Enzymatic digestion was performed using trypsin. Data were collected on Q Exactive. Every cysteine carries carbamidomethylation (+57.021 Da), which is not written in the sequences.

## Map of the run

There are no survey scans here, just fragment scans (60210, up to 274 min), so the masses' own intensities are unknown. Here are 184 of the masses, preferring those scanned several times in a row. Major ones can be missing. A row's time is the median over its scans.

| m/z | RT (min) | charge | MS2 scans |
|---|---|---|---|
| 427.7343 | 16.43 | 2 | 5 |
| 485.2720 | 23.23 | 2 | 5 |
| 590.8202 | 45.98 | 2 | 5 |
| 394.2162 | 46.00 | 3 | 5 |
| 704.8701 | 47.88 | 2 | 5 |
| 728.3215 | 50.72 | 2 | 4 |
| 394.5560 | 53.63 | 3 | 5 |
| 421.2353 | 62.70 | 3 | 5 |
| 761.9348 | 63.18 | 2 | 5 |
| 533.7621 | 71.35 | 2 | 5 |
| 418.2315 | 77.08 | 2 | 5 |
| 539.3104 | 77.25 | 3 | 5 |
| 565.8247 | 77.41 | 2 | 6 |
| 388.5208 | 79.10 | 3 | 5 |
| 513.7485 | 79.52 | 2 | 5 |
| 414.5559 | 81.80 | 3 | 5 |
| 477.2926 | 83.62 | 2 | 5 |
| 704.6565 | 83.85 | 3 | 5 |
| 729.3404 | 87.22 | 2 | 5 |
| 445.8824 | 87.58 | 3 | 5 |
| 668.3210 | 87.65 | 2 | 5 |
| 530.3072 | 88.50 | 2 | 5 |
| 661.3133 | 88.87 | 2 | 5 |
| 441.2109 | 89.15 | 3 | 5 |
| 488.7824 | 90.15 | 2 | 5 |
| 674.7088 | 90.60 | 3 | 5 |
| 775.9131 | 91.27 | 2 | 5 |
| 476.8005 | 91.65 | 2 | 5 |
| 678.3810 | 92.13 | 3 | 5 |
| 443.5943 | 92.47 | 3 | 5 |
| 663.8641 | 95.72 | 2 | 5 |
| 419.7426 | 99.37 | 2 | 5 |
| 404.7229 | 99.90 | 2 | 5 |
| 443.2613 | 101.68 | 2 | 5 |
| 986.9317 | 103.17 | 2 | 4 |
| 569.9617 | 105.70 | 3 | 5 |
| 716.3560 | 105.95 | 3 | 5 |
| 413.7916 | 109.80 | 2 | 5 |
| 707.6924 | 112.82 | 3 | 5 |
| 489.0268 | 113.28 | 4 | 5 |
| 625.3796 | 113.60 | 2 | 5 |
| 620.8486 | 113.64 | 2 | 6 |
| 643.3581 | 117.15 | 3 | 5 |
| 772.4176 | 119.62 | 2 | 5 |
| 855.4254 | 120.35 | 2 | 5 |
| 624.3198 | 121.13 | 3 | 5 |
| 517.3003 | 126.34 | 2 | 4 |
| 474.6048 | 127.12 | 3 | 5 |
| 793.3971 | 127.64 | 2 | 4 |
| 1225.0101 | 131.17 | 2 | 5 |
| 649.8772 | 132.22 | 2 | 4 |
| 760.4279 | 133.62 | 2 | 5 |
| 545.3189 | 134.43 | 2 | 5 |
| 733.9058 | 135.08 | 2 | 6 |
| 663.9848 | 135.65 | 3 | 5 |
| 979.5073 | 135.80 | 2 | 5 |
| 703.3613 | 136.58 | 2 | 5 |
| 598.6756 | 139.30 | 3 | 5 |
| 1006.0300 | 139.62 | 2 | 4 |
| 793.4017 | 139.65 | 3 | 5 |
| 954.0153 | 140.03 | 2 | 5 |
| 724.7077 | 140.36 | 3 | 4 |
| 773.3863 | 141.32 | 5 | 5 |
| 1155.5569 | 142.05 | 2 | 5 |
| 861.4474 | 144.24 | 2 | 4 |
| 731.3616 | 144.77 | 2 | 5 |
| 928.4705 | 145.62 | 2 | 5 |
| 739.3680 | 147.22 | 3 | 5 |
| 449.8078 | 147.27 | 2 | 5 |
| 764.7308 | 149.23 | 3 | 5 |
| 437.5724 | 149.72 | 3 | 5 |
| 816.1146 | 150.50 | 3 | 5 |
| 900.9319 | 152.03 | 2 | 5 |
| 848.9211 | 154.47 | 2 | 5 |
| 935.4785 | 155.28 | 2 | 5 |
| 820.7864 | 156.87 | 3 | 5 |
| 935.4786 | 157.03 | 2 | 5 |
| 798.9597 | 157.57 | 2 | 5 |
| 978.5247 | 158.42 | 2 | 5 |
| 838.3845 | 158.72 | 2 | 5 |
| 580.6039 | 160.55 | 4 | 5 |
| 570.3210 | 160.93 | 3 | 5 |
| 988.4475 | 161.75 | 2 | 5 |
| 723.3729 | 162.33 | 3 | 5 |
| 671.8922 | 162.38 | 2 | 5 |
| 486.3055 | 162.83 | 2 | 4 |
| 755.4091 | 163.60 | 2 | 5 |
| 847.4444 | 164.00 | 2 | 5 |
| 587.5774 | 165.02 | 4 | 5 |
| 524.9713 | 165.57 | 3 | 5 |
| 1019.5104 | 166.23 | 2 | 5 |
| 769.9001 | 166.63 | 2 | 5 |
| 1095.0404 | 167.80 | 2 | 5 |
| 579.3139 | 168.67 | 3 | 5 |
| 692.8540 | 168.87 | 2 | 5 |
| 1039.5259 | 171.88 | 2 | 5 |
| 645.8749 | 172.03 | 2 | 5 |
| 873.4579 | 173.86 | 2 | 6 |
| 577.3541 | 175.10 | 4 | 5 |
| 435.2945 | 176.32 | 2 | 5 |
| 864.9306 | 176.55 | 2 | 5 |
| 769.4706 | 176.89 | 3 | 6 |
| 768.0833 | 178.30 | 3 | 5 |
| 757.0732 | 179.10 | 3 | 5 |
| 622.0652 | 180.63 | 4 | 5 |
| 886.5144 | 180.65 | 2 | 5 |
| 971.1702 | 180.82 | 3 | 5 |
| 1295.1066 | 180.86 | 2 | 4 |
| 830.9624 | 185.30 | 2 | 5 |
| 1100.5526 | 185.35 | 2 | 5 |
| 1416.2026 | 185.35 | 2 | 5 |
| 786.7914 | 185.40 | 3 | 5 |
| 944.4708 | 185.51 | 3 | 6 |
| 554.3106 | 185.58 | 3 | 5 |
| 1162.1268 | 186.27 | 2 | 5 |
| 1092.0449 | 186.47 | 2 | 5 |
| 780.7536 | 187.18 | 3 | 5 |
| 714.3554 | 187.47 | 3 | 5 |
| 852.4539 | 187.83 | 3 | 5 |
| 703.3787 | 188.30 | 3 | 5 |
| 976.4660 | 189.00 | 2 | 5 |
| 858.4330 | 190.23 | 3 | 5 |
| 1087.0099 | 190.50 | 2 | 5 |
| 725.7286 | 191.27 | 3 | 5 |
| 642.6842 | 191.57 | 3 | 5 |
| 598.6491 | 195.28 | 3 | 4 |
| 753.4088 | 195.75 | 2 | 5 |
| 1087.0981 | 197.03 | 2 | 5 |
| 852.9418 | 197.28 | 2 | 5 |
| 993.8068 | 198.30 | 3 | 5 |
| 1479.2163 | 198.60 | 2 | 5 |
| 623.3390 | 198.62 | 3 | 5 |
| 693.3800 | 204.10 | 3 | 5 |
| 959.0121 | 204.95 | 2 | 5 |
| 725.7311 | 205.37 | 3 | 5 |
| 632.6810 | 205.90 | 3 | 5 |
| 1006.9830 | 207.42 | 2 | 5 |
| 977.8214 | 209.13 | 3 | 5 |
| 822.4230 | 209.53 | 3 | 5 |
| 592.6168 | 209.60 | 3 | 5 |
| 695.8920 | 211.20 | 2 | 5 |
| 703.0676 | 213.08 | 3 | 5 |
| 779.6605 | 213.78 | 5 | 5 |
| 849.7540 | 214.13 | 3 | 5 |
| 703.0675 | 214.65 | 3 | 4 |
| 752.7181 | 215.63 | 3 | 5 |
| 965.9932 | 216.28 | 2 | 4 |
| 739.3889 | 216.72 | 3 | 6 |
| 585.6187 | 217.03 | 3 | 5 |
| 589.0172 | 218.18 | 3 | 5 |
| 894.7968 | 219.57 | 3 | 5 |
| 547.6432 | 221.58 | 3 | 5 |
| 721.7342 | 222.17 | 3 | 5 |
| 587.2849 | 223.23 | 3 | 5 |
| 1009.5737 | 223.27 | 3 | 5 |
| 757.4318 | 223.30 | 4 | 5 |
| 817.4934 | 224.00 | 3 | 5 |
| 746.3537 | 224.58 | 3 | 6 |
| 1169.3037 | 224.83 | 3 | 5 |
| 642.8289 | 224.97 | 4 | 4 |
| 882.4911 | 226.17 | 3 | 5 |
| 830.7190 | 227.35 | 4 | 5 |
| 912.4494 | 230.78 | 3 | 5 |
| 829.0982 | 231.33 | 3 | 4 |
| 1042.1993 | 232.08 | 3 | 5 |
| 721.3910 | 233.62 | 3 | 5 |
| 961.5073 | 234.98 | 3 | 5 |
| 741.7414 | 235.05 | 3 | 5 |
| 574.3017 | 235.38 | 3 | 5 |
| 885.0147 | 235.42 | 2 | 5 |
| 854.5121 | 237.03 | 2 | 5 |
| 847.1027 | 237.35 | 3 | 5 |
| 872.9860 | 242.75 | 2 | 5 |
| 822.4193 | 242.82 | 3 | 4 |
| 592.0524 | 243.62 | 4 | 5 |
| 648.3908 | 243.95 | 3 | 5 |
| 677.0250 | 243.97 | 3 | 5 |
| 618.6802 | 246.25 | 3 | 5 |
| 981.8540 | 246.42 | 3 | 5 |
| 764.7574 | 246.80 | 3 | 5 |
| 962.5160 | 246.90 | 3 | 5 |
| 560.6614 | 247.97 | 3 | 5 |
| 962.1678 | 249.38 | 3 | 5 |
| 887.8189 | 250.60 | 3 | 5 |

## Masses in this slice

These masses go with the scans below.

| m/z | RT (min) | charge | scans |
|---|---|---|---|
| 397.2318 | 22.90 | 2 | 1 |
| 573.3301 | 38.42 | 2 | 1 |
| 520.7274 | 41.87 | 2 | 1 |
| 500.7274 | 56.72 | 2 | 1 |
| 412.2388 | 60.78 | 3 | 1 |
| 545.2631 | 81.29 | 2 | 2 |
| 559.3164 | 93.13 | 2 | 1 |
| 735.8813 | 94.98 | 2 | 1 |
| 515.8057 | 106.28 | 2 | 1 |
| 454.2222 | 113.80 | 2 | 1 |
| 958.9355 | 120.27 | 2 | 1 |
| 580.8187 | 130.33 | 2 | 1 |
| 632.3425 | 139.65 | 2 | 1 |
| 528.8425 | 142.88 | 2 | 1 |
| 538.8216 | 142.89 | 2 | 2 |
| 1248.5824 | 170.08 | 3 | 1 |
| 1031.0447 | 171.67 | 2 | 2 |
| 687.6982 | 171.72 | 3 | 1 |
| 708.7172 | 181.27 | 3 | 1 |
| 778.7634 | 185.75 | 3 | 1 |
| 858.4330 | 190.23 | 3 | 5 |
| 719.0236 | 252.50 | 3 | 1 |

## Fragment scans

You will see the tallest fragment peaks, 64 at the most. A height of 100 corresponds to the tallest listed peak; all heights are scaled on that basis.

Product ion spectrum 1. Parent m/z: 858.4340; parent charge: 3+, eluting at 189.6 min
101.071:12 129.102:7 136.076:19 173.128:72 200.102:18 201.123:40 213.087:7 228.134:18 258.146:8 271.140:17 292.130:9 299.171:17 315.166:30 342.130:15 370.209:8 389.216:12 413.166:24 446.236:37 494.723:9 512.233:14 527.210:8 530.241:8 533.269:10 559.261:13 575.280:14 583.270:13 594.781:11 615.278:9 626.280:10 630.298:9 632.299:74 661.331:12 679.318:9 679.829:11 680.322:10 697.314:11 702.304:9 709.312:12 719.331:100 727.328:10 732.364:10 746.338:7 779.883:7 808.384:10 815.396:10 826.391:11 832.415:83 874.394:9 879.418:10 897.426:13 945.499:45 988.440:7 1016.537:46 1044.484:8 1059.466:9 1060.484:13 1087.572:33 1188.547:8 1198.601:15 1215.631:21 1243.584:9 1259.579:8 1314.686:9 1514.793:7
Peaks accounted for: none made
ID: no confident match

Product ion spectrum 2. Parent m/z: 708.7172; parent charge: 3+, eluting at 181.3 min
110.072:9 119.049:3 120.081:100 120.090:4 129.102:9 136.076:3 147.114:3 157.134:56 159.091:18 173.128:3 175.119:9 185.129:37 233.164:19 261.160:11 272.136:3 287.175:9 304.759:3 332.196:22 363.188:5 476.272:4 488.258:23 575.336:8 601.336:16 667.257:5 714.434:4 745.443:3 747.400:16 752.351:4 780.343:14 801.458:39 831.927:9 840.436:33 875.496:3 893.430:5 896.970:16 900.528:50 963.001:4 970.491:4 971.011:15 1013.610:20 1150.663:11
Peaks accounted for: 175.119: y1 | 488.258: y4 | 601.336: y5 | 714.434: y6 | 801.458: y7 | 900.528: y8 | 1013.610: y9 | 1150.663: y10 | 747.400: y13++ | 840.436: y14++ | 896.970: y15++ | 185.129: b2 | 332.196: b3 | 272.136: y2-NH3 | 831.927: y14-NH3++ | 157.134: a2 | 233.164: int LF-CO | 261.160: int LF | 110.072: immonium H | 120.081: immonium F | 159.091: immonium W
ID: ALFLWNNDHIVSLIAQNR (secure)

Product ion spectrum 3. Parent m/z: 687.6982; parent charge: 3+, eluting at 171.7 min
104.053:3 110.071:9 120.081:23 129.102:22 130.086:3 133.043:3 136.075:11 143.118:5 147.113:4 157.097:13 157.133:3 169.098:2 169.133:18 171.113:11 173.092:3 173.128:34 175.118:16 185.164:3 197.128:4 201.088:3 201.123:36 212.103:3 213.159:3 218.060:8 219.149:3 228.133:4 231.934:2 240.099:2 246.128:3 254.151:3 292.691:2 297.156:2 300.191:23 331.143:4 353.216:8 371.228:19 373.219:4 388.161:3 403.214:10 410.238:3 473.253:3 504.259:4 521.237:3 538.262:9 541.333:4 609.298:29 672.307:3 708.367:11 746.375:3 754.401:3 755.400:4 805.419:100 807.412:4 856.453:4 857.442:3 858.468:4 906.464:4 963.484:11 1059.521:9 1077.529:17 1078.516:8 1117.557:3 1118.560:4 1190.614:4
Peaks accounted for: none made
ID: no reliable match

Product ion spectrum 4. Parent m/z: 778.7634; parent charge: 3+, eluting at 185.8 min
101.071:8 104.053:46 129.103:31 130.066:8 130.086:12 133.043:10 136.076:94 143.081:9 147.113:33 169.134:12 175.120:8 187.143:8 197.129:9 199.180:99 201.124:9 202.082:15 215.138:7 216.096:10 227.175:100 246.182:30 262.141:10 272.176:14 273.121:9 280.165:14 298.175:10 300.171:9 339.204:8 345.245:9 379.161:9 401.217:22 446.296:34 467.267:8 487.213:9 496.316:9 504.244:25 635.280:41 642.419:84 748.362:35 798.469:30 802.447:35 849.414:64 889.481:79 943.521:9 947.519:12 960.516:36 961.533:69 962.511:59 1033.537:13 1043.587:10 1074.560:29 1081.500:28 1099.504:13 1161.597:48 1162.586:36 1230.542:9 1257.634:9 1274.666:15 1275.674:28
Peaks accounted for: 147.113: y1 | 246.182: y2 | 345.245: y3 | 446.296: y4 | 642.419: y6 | 802.447: y7 | 889.481: y8 | 960.516: y9 | 1074.560: y10 | 1161.597: y11 | 1274.666: y12 | 227.175: b2 | 798.469: b8 | 961.533: b9 | 129.103: y1-H2O | 130.086: y1-NH3 | 215.138: y4-NH3++ | 1257.634: y12-NH3 | 943.521: b9-H2O | 1043.587: b10-NH3 | 199.180: a2 | 169.134: int PV-CO | 197.129: int PV | 201.124: int VT | 202.082: int SN | 216.096: int TN | 273.121: int SNA | 280.165: int PVT-H2O | 298.175: int PVT | 379.161: int TNY | 496.316: int PVTVV | 133.043: immonium C(cam) | 136.076: immonium Y
ID: ILLGSVTNYVLSNASCPVTVVK (secure)

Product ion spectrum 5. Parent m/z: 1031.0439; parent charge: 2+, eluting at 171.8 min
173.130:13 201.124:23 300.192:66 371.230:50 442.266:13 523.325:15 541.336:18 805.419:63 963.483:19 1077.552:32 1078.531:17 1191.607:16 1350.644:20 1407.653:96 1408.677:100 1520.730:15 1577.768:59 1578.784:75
Peaks accounted for: none made
ID: not identified

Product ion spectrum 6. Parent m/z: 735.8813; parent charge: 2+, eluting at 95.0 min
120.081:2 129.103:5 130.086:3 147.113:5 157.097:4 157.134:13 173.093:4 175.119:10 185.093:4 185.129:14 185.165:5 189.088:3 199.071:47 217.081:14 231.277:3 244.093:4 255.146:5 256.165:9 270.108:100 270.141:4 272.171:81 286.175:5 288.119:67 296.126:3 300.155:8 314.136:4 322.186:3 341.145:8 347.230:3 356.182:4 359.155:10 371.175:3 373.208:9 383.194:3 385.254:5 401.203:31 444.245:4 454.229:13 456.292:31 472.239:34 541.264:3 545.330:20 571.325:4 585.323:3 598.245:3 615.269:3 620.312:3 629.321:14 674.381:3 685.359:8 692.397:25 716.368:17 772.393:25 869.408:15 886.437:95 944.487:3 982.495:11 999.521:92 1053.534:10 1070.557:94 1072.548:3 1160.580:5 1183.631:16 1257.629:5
Peaks accounted for: 175.119: y1 | 272.171: y2 | 385.254: y3 | 456.292: y4 | 571.325: y5 | 685.359: y6 | 772.393: y7 | 886.437: y8 | 999.521: y9 | 1070.557: y10 | 1183.631: y11 | 217.081: b2 | 288.119: b3 | 401.203: b4 | 472.239: b5 | 585.323: b6 | 255.146: y2-NH3 | 869.408: y8-NH3 | 982.495: y9-NH3 | 1053.534: y10-NH3 | 199.071: b2-H2O | 270.108: b3-H2O | 383.194: b4-H2O | 454.229: b5-H2O | 189.088: a2 | 373.208: a4 | 444.245: a5 | 157.134: int AL-CO | 173.093: int TA | 185.129: int AL | 256.165: int ALA | 286.175: int TAL | 300.155: int DAI
ID: DTALAINSNDAIPR (secure)

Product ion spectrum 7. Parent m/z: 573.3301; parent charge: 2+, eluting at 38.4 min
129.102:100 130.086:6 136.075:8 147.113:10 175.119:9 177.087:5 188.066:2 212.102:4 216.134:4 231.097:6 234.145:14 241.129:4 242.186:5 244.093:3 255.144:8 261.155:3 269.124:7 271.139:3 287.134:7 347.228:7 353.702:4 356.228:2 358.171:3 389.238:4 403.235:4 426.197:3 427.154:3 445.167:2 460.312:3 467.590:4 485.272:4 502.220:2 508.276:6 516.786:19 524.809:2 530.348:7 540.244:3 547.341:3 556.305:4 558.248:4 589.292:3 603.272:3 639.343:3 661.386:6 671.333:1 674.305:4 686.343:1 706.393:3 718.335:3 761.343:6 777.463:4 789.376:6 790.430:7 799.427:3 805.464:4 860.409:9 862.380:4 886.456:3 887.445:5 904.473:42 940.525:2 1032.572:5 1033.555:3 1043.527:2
Peaks accounted for: 147.113: y1 | 234.145: y2 | 347.228: y3 | 460.312: y4 | 547.341: y5 | 661.386: y6 | 790.430: y7 | 904.473: y8 | 1032.572: y9 | 516.786: y9++ | 242.186: b2 | 356.228: b3 | 485.272: b4 | 686.343: b6 | 799.427: b7 | 129.102: y1-H2O | 130.086: y1-NH3 | 216.134: y2-H2O | 886.456: y8-H2O | 887.445: y8-NH3 | 508.276: y9-NH3++ | 445.167: int NENS
ID: IKNENSLLSK (secure)

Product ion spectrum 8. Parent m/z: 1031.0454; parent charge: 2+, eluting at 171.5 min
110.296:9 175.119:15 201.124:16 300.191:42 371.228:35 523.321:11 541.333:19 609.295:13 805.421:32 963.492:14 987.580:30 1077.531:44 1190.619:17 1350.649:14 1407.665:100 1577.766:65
Peaks accounted for: none made
ID: no peptide assigned

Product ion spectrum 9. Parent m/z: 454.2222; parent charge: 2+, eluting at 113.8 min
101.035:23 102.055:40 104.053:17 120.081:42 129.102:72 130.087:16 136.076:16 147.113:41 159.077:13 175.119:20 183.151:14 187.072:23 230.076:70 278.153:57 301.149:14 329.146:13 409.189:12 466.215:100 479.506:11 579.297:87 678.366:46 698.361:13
Peaks accounted for: 147.113: y1 | 278.153: y2 | 409.189: y3 | 466.215: y4 | 579.297: y5 | 678.366: y6 | 101.035: b1 | 230.076: b2 | 329.146: b3 | 129.102: y1-H2O | 130.087: y1-NH3 | 301.149: a3 | 102.055: immonium E | 104.053: immonium M
ID: (+43.01)-GEVLGMMK (probable)

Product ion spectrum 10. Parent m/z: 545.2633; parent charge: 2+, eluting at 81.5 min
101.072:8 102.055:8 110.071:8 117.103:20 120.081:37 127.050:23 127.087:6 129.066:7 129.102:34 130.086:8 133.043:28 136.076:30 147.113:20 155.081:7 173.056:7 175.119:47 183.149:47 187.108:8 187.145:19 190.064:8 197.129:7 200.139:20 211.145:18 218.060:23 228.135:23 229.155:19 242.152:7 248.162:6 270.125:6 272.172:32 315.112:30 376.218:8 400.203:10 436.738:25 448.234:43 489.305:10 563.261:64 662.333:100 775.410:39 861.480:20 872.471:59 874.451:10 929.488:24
Peaks accounted for: 175.119: y1 | 448.234: y3 | 563.261: y4 | 662.333: y5 | 775.410: y6 | 872.471: y7 | 436.738: y7++ | 929.488: y8 | 218.060: b2 | 315.112: b3 | 133.043: a1 | 190.064: a2 | 127.087: int GP-CO | 155.081: int GP | 183.149: int PL-CO | 211.145: int PL
ID: CGPLVDLCR (secure)

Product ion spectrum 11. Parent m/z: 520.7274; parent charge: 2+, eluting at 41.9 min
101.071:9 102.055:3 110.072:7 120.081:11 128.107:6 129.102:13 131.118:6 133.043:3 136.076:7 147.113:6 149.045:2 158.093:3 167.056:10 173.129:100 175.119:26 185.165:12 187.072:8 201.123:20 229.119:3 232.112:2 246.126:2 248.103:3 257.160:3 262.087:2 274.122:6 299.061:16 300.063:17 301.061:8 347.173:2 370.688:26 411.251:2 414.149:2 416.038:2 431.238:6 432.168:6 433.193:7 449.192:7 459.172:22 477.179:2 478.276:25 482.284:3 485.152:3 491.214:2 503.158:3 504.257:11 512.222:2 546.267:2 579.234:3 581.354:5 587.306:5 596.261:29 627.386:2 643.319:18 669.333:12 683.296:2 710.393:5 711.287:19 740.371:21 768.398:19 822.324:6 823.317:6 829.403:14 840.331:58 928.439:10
Peaks accounted for: 175.119: y1 | 449.192: y3 | 596.261: y4 | 711.287: y5 | 840.331: y6 | 201.123: b2 | 158.093: y1-NH3 | 432.168: y3-NH3 | 579.234: y4-NH3 | 822.324: y6-H2O | 173.129: a2 | 229.119: int VE | 491.214: int VEDF | 102.055: immonium E | 120.081: immonium F | 133.043: immonium C(cam)
ID: TVEDFCNR (secure)

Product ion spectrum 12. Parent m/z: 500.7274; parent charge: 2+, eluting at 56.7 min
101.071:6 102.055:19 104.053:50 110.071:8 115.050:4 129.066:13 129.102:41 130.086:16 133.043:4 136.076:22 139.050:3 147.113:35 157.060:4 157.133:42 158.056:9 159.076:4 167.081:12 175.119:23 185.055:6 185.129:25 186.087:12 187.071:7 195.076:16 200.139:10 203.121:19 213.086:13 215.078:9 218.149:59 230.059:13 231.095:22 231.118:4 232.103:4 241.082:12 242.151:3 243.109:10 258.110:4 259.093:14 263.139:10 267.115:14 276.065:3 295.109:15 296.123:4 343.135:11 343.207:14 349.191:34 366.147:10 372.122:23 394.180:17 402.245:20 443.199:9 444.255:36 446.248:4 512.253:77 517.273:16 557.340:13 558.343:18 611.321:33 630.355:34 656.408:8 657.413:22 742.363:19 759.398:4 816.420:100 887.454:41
Peaks accounted for: 147.113: y1 | 218.149: y2 | 349.191: y3 | 512.253: y4 | 611.321: y5 | 742.363: y6 | 259.093: b2 | 129.102: y1-H2O | 130.086: y1-NH3 | 200.139: y2-H2O | 241.082: b2-H2O | 372.122: b3-H2O | 102.055: a1 | 231.095: a2 | 366.147: int YMA | 394.180: int MVY | 104.053: immonium M | 136.076: immonium Y
ID: EEMVYMAK (secure)

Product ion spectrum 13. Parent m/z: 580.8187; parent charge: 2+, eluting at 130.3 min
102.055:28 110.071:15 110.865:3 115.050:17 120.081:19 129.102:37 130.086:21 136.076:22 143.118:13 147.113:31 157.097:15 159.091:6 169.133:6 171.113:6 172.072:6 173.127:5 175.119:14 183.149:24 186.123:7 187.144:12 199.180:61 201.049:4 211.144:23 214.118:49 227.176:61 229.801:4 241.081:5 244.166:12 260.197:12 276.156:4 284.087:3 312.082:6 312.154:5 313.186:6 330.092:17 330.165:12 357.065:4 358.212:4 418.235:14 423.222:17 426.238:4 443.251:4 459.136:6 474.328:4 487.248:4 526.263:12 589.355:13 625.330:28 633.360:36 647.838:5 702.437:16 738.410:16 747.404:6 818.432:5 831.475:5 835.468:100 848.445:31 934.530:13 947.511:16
Peaks accounted for: 147.113: y1 | 276.156: y2 | 423.222: y3 | 633.360: y5 | 747.404: y6 | 848.445: y7 | 947.511: y8 | 115.050: b1 | 214.118: b2 | 313.186: b3 | 625.330: b6 | 738.410: b7 | 129.102: y1-H2O | 130.086: y1-NH3 | 186.123: a2 | 358.212: int PLF | 102.055: immonium E | 120.081: immonium F
ID: (+43.01)-AVVTNPLFEK (probable)

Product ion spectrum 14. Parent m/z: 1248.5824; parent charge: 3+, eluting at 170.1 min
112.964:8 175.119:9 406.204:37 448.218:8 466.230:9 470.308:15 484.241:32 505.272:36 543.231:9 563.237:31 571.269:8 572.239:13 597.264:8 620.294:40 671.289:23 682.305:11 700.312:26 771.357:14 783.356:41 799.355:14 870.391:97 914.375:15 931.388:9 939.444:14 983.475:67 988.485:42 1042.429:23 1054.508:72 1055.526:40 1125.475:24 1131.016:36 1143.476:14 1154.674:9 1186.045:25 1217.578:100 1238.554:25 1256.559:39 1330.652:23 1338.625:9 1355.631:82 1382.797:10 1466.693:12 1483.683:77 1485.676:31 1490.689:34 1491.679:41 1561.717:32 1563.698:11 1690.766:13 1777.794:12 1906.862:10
Peaks accounted for: 175.119: y1 | 406.204: y4 | 505.272: y5 | 620.294: y6 | 783.356: y7 | 870.391: y8 | 983.475: y9 | 1054.508: y10 | 1217.578: y11 | 1330.652: y12 | 1490.689: y13 | 1561.717: y14 | 1690.766: y15 | 1777.794: y16 | 1906.862: y17 | 1131.016: y21++ | 543.231: b5 | 671.289: b6 | 799.355: b7 | 914.375: b8 | 1042.429: b9 | 1143.476: b10 | 572.239: b10++ | 1256.559: b11 | 1355.631: b12 | 1483.683: b13 | 1186.045: y22-H2O++ | 1125.475: b10-H2O | 563.237: b10-H2O++ | 1238.554: b11-H2O | 1338.625: b12-NH3 | 1563.698: b14-NH3 | 484.241: int PGSLE | 571.269: int PGSLES
ID: SGHNFQQDQTIVQPGSLESEACIYALSYDVSGSR (secure)

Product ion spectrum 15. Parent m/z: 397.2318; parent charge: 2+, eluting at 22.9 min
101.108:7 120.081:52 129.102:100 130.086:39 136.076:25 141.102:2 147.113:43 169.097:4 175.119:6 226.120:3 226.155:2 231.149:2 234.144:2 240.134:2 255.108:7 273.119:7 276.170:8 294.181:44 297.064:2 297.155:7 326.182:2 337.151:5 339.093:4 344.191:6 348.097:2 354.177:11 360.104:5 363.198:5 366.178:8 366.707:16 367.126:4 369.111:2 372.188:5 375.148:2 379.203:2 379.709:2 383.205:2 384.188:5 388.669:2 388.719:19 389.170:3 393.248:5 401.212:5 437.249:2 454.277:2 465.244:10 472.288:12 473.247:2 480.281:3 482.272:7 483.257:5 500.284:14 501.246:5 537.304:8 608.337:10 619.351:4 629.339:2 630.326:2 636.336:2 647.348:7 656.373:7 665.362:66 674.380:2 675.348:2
Peaks accounted for: 147.113: y1 | 294.181: y2 | 393.248: y3 | 480.281: y4 | 537.304: y5 | 608.337: y6 | 665.362: y7 | 401.212: b5 | 500.284: b6 | 647.348: b7 | 129.102: y1-H2O | 130.086: y1-NH3 | 276.170: y2-H2O | 169.097: b2-NH3 | 240.134: b3-NH3 | 297.155: b4-NH3 | 383.205: b5-H2O | 384.188: b5-NH3 | 482.272: b6-H2O | 483.257: b6-NH3 | 629.339: b7-H2O | 630.326: b7-NH3 | 101.108: a1 | 472.288: a6 | 619.351: a7 | 388.719: p-NH3++ | 273.119: int GAGS | 120.081: immonium F
ID: KGAGSVFK (secure)

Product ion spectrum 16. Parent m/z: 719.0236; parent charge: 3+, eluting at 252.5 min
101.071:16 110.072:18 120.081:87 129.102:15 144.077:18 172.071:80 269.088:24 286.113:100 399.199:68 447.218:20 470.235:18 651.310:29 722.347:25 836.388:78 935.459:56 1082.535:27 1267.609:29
Peaks accounted for: 447.218: y4 | 651.310: y6 | 722.347: y7 | 836.388: y8 | 935.459: y9 | 1082.535: y10 | 1267.609: y12 | 172.071: b1 | 286.113: b2 | 399.199: b3 | 470.235: b4 | 129.102: y1-H2O | 269.088: b2-NH3 | 144.077: a1 | 101.071: immonium Q | 120.081: immonium F
ID: (+43.01)-QNLAATFVNAFVNAGFGQDK (probable)

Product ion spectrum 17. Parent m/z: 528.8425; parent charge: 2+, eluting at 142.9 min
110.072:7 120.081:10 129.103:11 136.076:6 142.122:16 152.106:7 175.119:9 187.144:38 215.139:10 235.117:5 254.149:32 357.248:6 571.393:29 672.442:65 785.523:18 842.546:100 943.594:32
Peaks accounted for: 175.119: y1 | 571.393: y5 | 672.442: y6 | 785.523: y7 | 842.546: y8 | 943.594: y9 | 215.139: b2 | 254.149: b3-H2O | 187.144: a2
ID: LTGLTGLLIR (secure)

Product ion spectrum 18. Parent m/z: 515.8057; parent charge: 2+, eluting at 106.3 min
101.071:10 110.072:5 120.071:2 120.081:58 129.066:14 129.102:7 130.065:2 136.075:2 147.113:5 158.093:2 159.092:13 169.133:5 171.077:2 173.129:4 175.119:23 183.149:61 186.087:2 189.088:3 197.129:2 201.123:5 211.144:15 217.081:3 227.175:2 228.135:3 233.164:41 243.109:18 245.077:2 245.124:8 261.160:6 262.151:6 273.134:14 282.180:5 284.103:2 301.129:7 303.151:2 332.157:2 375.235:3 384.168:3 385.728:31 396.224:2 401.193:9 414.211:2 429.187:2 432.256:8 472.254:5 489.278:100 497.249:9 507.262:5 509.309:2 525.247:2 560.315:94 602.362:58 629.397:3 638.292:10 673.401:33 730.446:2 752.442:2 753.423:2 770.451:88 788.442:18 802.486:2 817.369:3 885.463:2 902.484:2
Peaks accounted for: 175.119: y1 | 262.151: y2 | 375.235: y3 | 489.278: y4 | 560.315: y5 | 673.401: y6 | 770.451: y7 | 385.728: y7++ | 261.160: b2 | 158.093: y1-NH3 | 245.124: y2-NH3 | 472.254: y4-NH3 | 753.423: y7-NH3 | 233.164: a2 | 173.129: int IS-CO | 183.149: int LP-CO | 186.087: int AN | 201.123: int IS | 211.144: int LP | 228.135: int NI | 282.180: int PIA | 396.224: int PIAN | 509.309: int PIANI | 120.081: immonium F
ID: FLPIANISR (secure)

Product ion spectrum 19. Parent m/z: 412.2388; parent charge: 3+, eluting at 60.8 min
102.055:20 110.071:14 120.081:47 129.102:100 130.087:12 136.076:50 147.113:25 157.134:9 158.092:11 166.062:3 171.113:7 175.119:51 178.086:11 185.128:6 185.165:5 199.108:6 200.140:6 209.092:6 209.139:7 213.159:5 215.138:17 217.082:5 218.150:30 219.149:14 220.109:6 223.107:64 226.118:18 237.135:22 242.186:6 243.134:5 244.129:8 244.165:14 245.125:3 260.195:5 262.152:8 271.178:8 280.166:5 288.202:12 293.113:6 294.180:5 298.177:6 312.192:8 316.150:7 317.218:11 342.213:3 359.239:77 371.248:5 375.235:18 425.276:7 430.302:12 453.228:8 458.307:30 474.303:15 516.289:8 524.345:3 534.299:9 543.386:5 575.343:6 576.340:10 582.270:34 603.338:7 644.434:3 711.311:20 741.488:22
Peaks accounted for: 147.113: y1 | 218.150: y2 | 317.218: y3 | 430.302: y4 | 543.386: y5 | 644.434: y6 | 741.488: y7 | 371.248: y7++ | 129.102: y1-H2O | 130.087: y1-NH3 | 200.140: y2-H2O | 223.107: a2 | 294.180: int PTI-H2O | 312.192: int PTI | 425.276: int PTIL | 524.345: int PTILV | 136.076: immonium Y
ID: SYDKPTILVAK (secure)

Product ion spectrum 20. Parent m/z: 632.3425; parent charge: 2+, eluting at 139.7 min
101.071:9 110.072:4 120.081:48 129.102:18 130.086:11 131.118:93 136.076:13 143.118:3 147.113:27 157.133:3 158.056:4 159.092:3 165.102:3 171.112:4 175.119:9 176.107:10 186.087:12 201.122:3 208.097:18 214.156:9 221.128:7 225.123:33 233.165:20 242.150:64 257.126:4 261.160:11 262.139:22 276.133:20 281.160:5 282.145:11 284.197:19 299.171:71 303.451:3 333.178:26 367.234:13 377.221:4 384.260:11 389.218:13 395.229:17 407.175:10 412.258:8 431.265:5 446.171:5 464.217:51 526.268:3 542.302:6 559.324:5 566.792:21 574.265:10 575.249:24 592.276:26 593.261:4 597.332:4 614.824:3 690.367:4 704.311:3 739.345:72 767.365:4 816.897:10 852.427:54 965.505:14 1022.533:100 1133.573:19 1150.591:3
Peaks accounted for: 147.113: y1 | 262.139: y2 | 333.178: y3 | 464.217: y4 | 592.276: y5 | 739.345: y6 | 852.427: y7 | 965.505: y8 | 1022.533: y9 | 1150.591: y10 | 242.150: b2 | 299.171: b3 | 412.258: b4 | 129.102: y1-H2O | 130.086: y1-NH3 | 574.265: y5-H2O | 575.249: y5-NH3 | 1133.573: y10-NH3 | 566.792: y10-H2O++ | 225.123: b2-NH3 | 281.160: b3-H2O | 282.145: b3-NH3 | 395.229: b4-NH3 | 214.156: a2 | 384.260: a4 | 143.118: int GL-CO | 171.112: int GL | 186.087: int QG | 233.165: int LF-CO | 261.160: int LF | 276.133: int FQ | 284.197: int GLL | 389.218: int LFQ | 407.175: int FQM | 431.265: int GLLF | 446.171: int QMAD | 101.071: immonium Q | 120.081: immonium F
ID: LQGLLFQMADK (secure)

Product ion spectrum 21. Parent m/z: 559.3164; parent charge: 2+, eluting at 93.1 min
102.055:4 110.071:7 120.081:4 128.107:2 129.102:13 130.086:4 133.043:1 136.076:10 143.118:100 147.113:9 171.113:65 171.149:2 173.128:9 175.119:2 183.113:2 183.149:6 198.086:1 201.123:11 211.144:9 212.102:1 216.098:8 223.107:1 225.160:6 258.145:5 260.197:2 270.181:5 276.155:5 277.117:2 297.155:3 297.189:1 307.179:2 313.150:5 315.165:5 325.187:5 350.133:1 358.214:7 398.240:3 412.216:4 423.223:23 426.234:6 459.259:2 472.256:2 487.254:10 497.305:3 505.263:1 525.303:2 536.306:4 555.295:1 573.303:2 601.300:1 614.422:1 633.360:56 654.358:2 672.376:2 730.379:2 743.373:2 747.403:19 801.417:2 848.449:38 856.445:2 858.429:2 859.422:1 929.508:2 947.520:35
Compared with scan 13, the neutral mass is about 43.00 Da lighter. The peaks in common include that scan's y1, y2, y3, y5, y6, y7 and y8. Moved by the same mass: scan 13's b2 to 171.113, b3 to 270.181.
Peaks accounted for: 147.113: y1 | 276.155: y2 | 423.223: y3 | 536.306: y4 | 633.360: y5 | 747.403: y6 | 848.449: y7 | 947.520: y8 | 171.113: b2 | 270.181: b3 | 129.102: y1-H2O | 130.086: y1-NH3 | 258.145: y2-H2O | 730.379: y6-NH3 | 929.508: y8-H2O | 143.118: a2 | 173.128: int VT-CO | 183.113: int VT-H2O | 183.149: int PL-CO | 198.086: int TN-H2O | 201.123: int VT | 211.144: int PL | 212.102: int NP | 216.098: int TN | 277.117: int FE | 297.155: int VTN-H2O | 313.150: int TNP | 315.165: int VTN | 325.187: int NPL | 358.214: int PLF | 412.216: int VTNP | 426.234: int TNPL | 472.256: int NPLF | 487.254: int PLFE | 102.055: immonium E | 120.081: immonium F
ID: AVVTNPLFEK (secure)

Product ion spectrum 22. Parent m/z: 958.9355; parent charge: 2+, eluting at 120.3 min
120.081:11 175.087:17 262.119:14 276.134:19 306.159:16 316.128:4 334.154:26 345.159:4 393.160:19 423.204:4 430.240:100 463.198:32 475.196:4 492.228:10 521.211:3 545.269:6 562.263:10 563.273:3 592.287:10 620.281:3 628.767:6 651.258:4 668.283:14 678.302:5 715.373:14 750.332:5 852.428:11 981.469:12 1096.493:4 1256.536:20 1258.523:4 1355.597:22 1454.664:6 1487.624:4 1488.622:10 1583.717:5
Peaks accounted for: 430.240: y4 | 545.269: y5 | 715.373: y7 | 852.428: y8 | 981.469: y9 | 1096.493: y10 | 1256.536: y11 | 628.767: y11++ | 1355.597: y12 | 678.302: y12++ | 1454.664: y13 | 1583.717: y14 | 334.154: b2 | 463.198: b3 | 562.263: b4 | 1487.624: b12 | 306.159: a2 | 316.128: int WE | 120.081: immonium F
ID: FWEVVCDEHGIDPTGR (secure)

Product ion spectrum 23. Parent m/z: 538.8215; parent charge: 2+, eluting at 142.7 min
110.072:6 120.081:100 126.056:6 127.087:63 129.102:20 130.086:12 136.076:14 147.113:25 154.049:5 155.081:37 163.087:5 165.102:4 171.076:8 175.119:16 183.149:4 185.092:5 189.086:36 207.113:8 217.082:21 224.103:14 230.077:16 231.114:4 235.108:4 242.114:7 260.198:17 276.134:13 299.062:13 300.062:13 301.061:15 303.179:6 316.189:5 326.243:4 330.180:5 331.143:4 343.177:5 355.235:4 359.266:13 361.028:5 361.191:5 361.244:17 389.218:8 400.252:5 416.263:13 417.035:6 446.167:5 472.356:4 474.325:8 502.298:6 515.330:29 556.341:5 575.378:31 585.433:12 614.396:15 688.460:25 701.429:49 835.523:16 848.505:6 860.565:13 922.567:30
Peaks accounted for: 147.113: y1 | 260.198: y2 | 361.244: y3 | 474.325: y4 | 575.378: y5 | 688.460: y6 | 835.523: y7 | 922.567: y8 | 155.081: b2 | 242.114: b3 | 129.102: y1-H2O | 130.086: y1-NH3 | 224.103: b3-H2O | 127.087: a2 | 185.092: int PS | 207.113: int SF-CO | 235.108: int SF | 316.189: int TLT | 120.081: immonium F
ID: GPSFLTLTLK (secure)

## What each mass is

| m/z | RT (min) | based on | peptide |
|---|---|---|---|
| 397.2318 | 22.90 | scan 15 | KGAGSVFK |
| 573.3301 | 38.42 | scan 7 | IKNENSLLSK |
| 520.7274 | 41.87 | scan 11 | TVEDFCNR |
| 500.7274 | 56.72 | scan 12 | EEMVYMAK |
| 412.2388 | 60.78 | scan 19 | SYDKPTILVAK |
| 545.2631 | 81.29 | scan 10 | CGPLVDLCR |
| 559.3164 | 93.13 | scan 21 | AVVTNPLFEK |
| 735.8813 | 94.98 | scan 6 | DTALAINSNDAIPR |
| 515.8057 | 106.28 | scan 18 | FLPIANISR |
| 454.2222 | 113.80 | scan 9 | (+43.01)-GEVLGMMK |
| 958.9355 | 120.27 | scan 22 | FWEVVCDEHGIDPTGR |
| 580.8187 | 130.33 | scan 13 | (+43.01)-AVVTNPLFEK |
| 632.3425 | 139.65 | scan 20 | LQGLLFQMADK |
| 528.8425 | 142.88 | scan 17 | LTGLTGLLIR |
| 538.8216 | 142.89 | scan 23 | GPSFLTLTLK |
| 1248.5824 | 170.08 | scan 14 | SGHNFQQDQTIVQPGSLESEACIYALSYDVSGSR |
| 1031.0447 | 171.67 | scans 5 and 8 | not assigned |
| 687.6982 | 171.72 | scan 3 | not assigned |
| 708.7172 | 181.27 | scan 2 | ALFLWNNDHIVSLIAQNR |
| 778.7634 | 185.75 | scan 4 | ILLGSVTNYVLSNASCPVTVVK |
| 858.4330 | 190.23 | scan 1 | not assigned |
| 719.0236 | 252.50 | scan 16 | (+43.01)-QNLAATFVNAFVNAGFGQDK |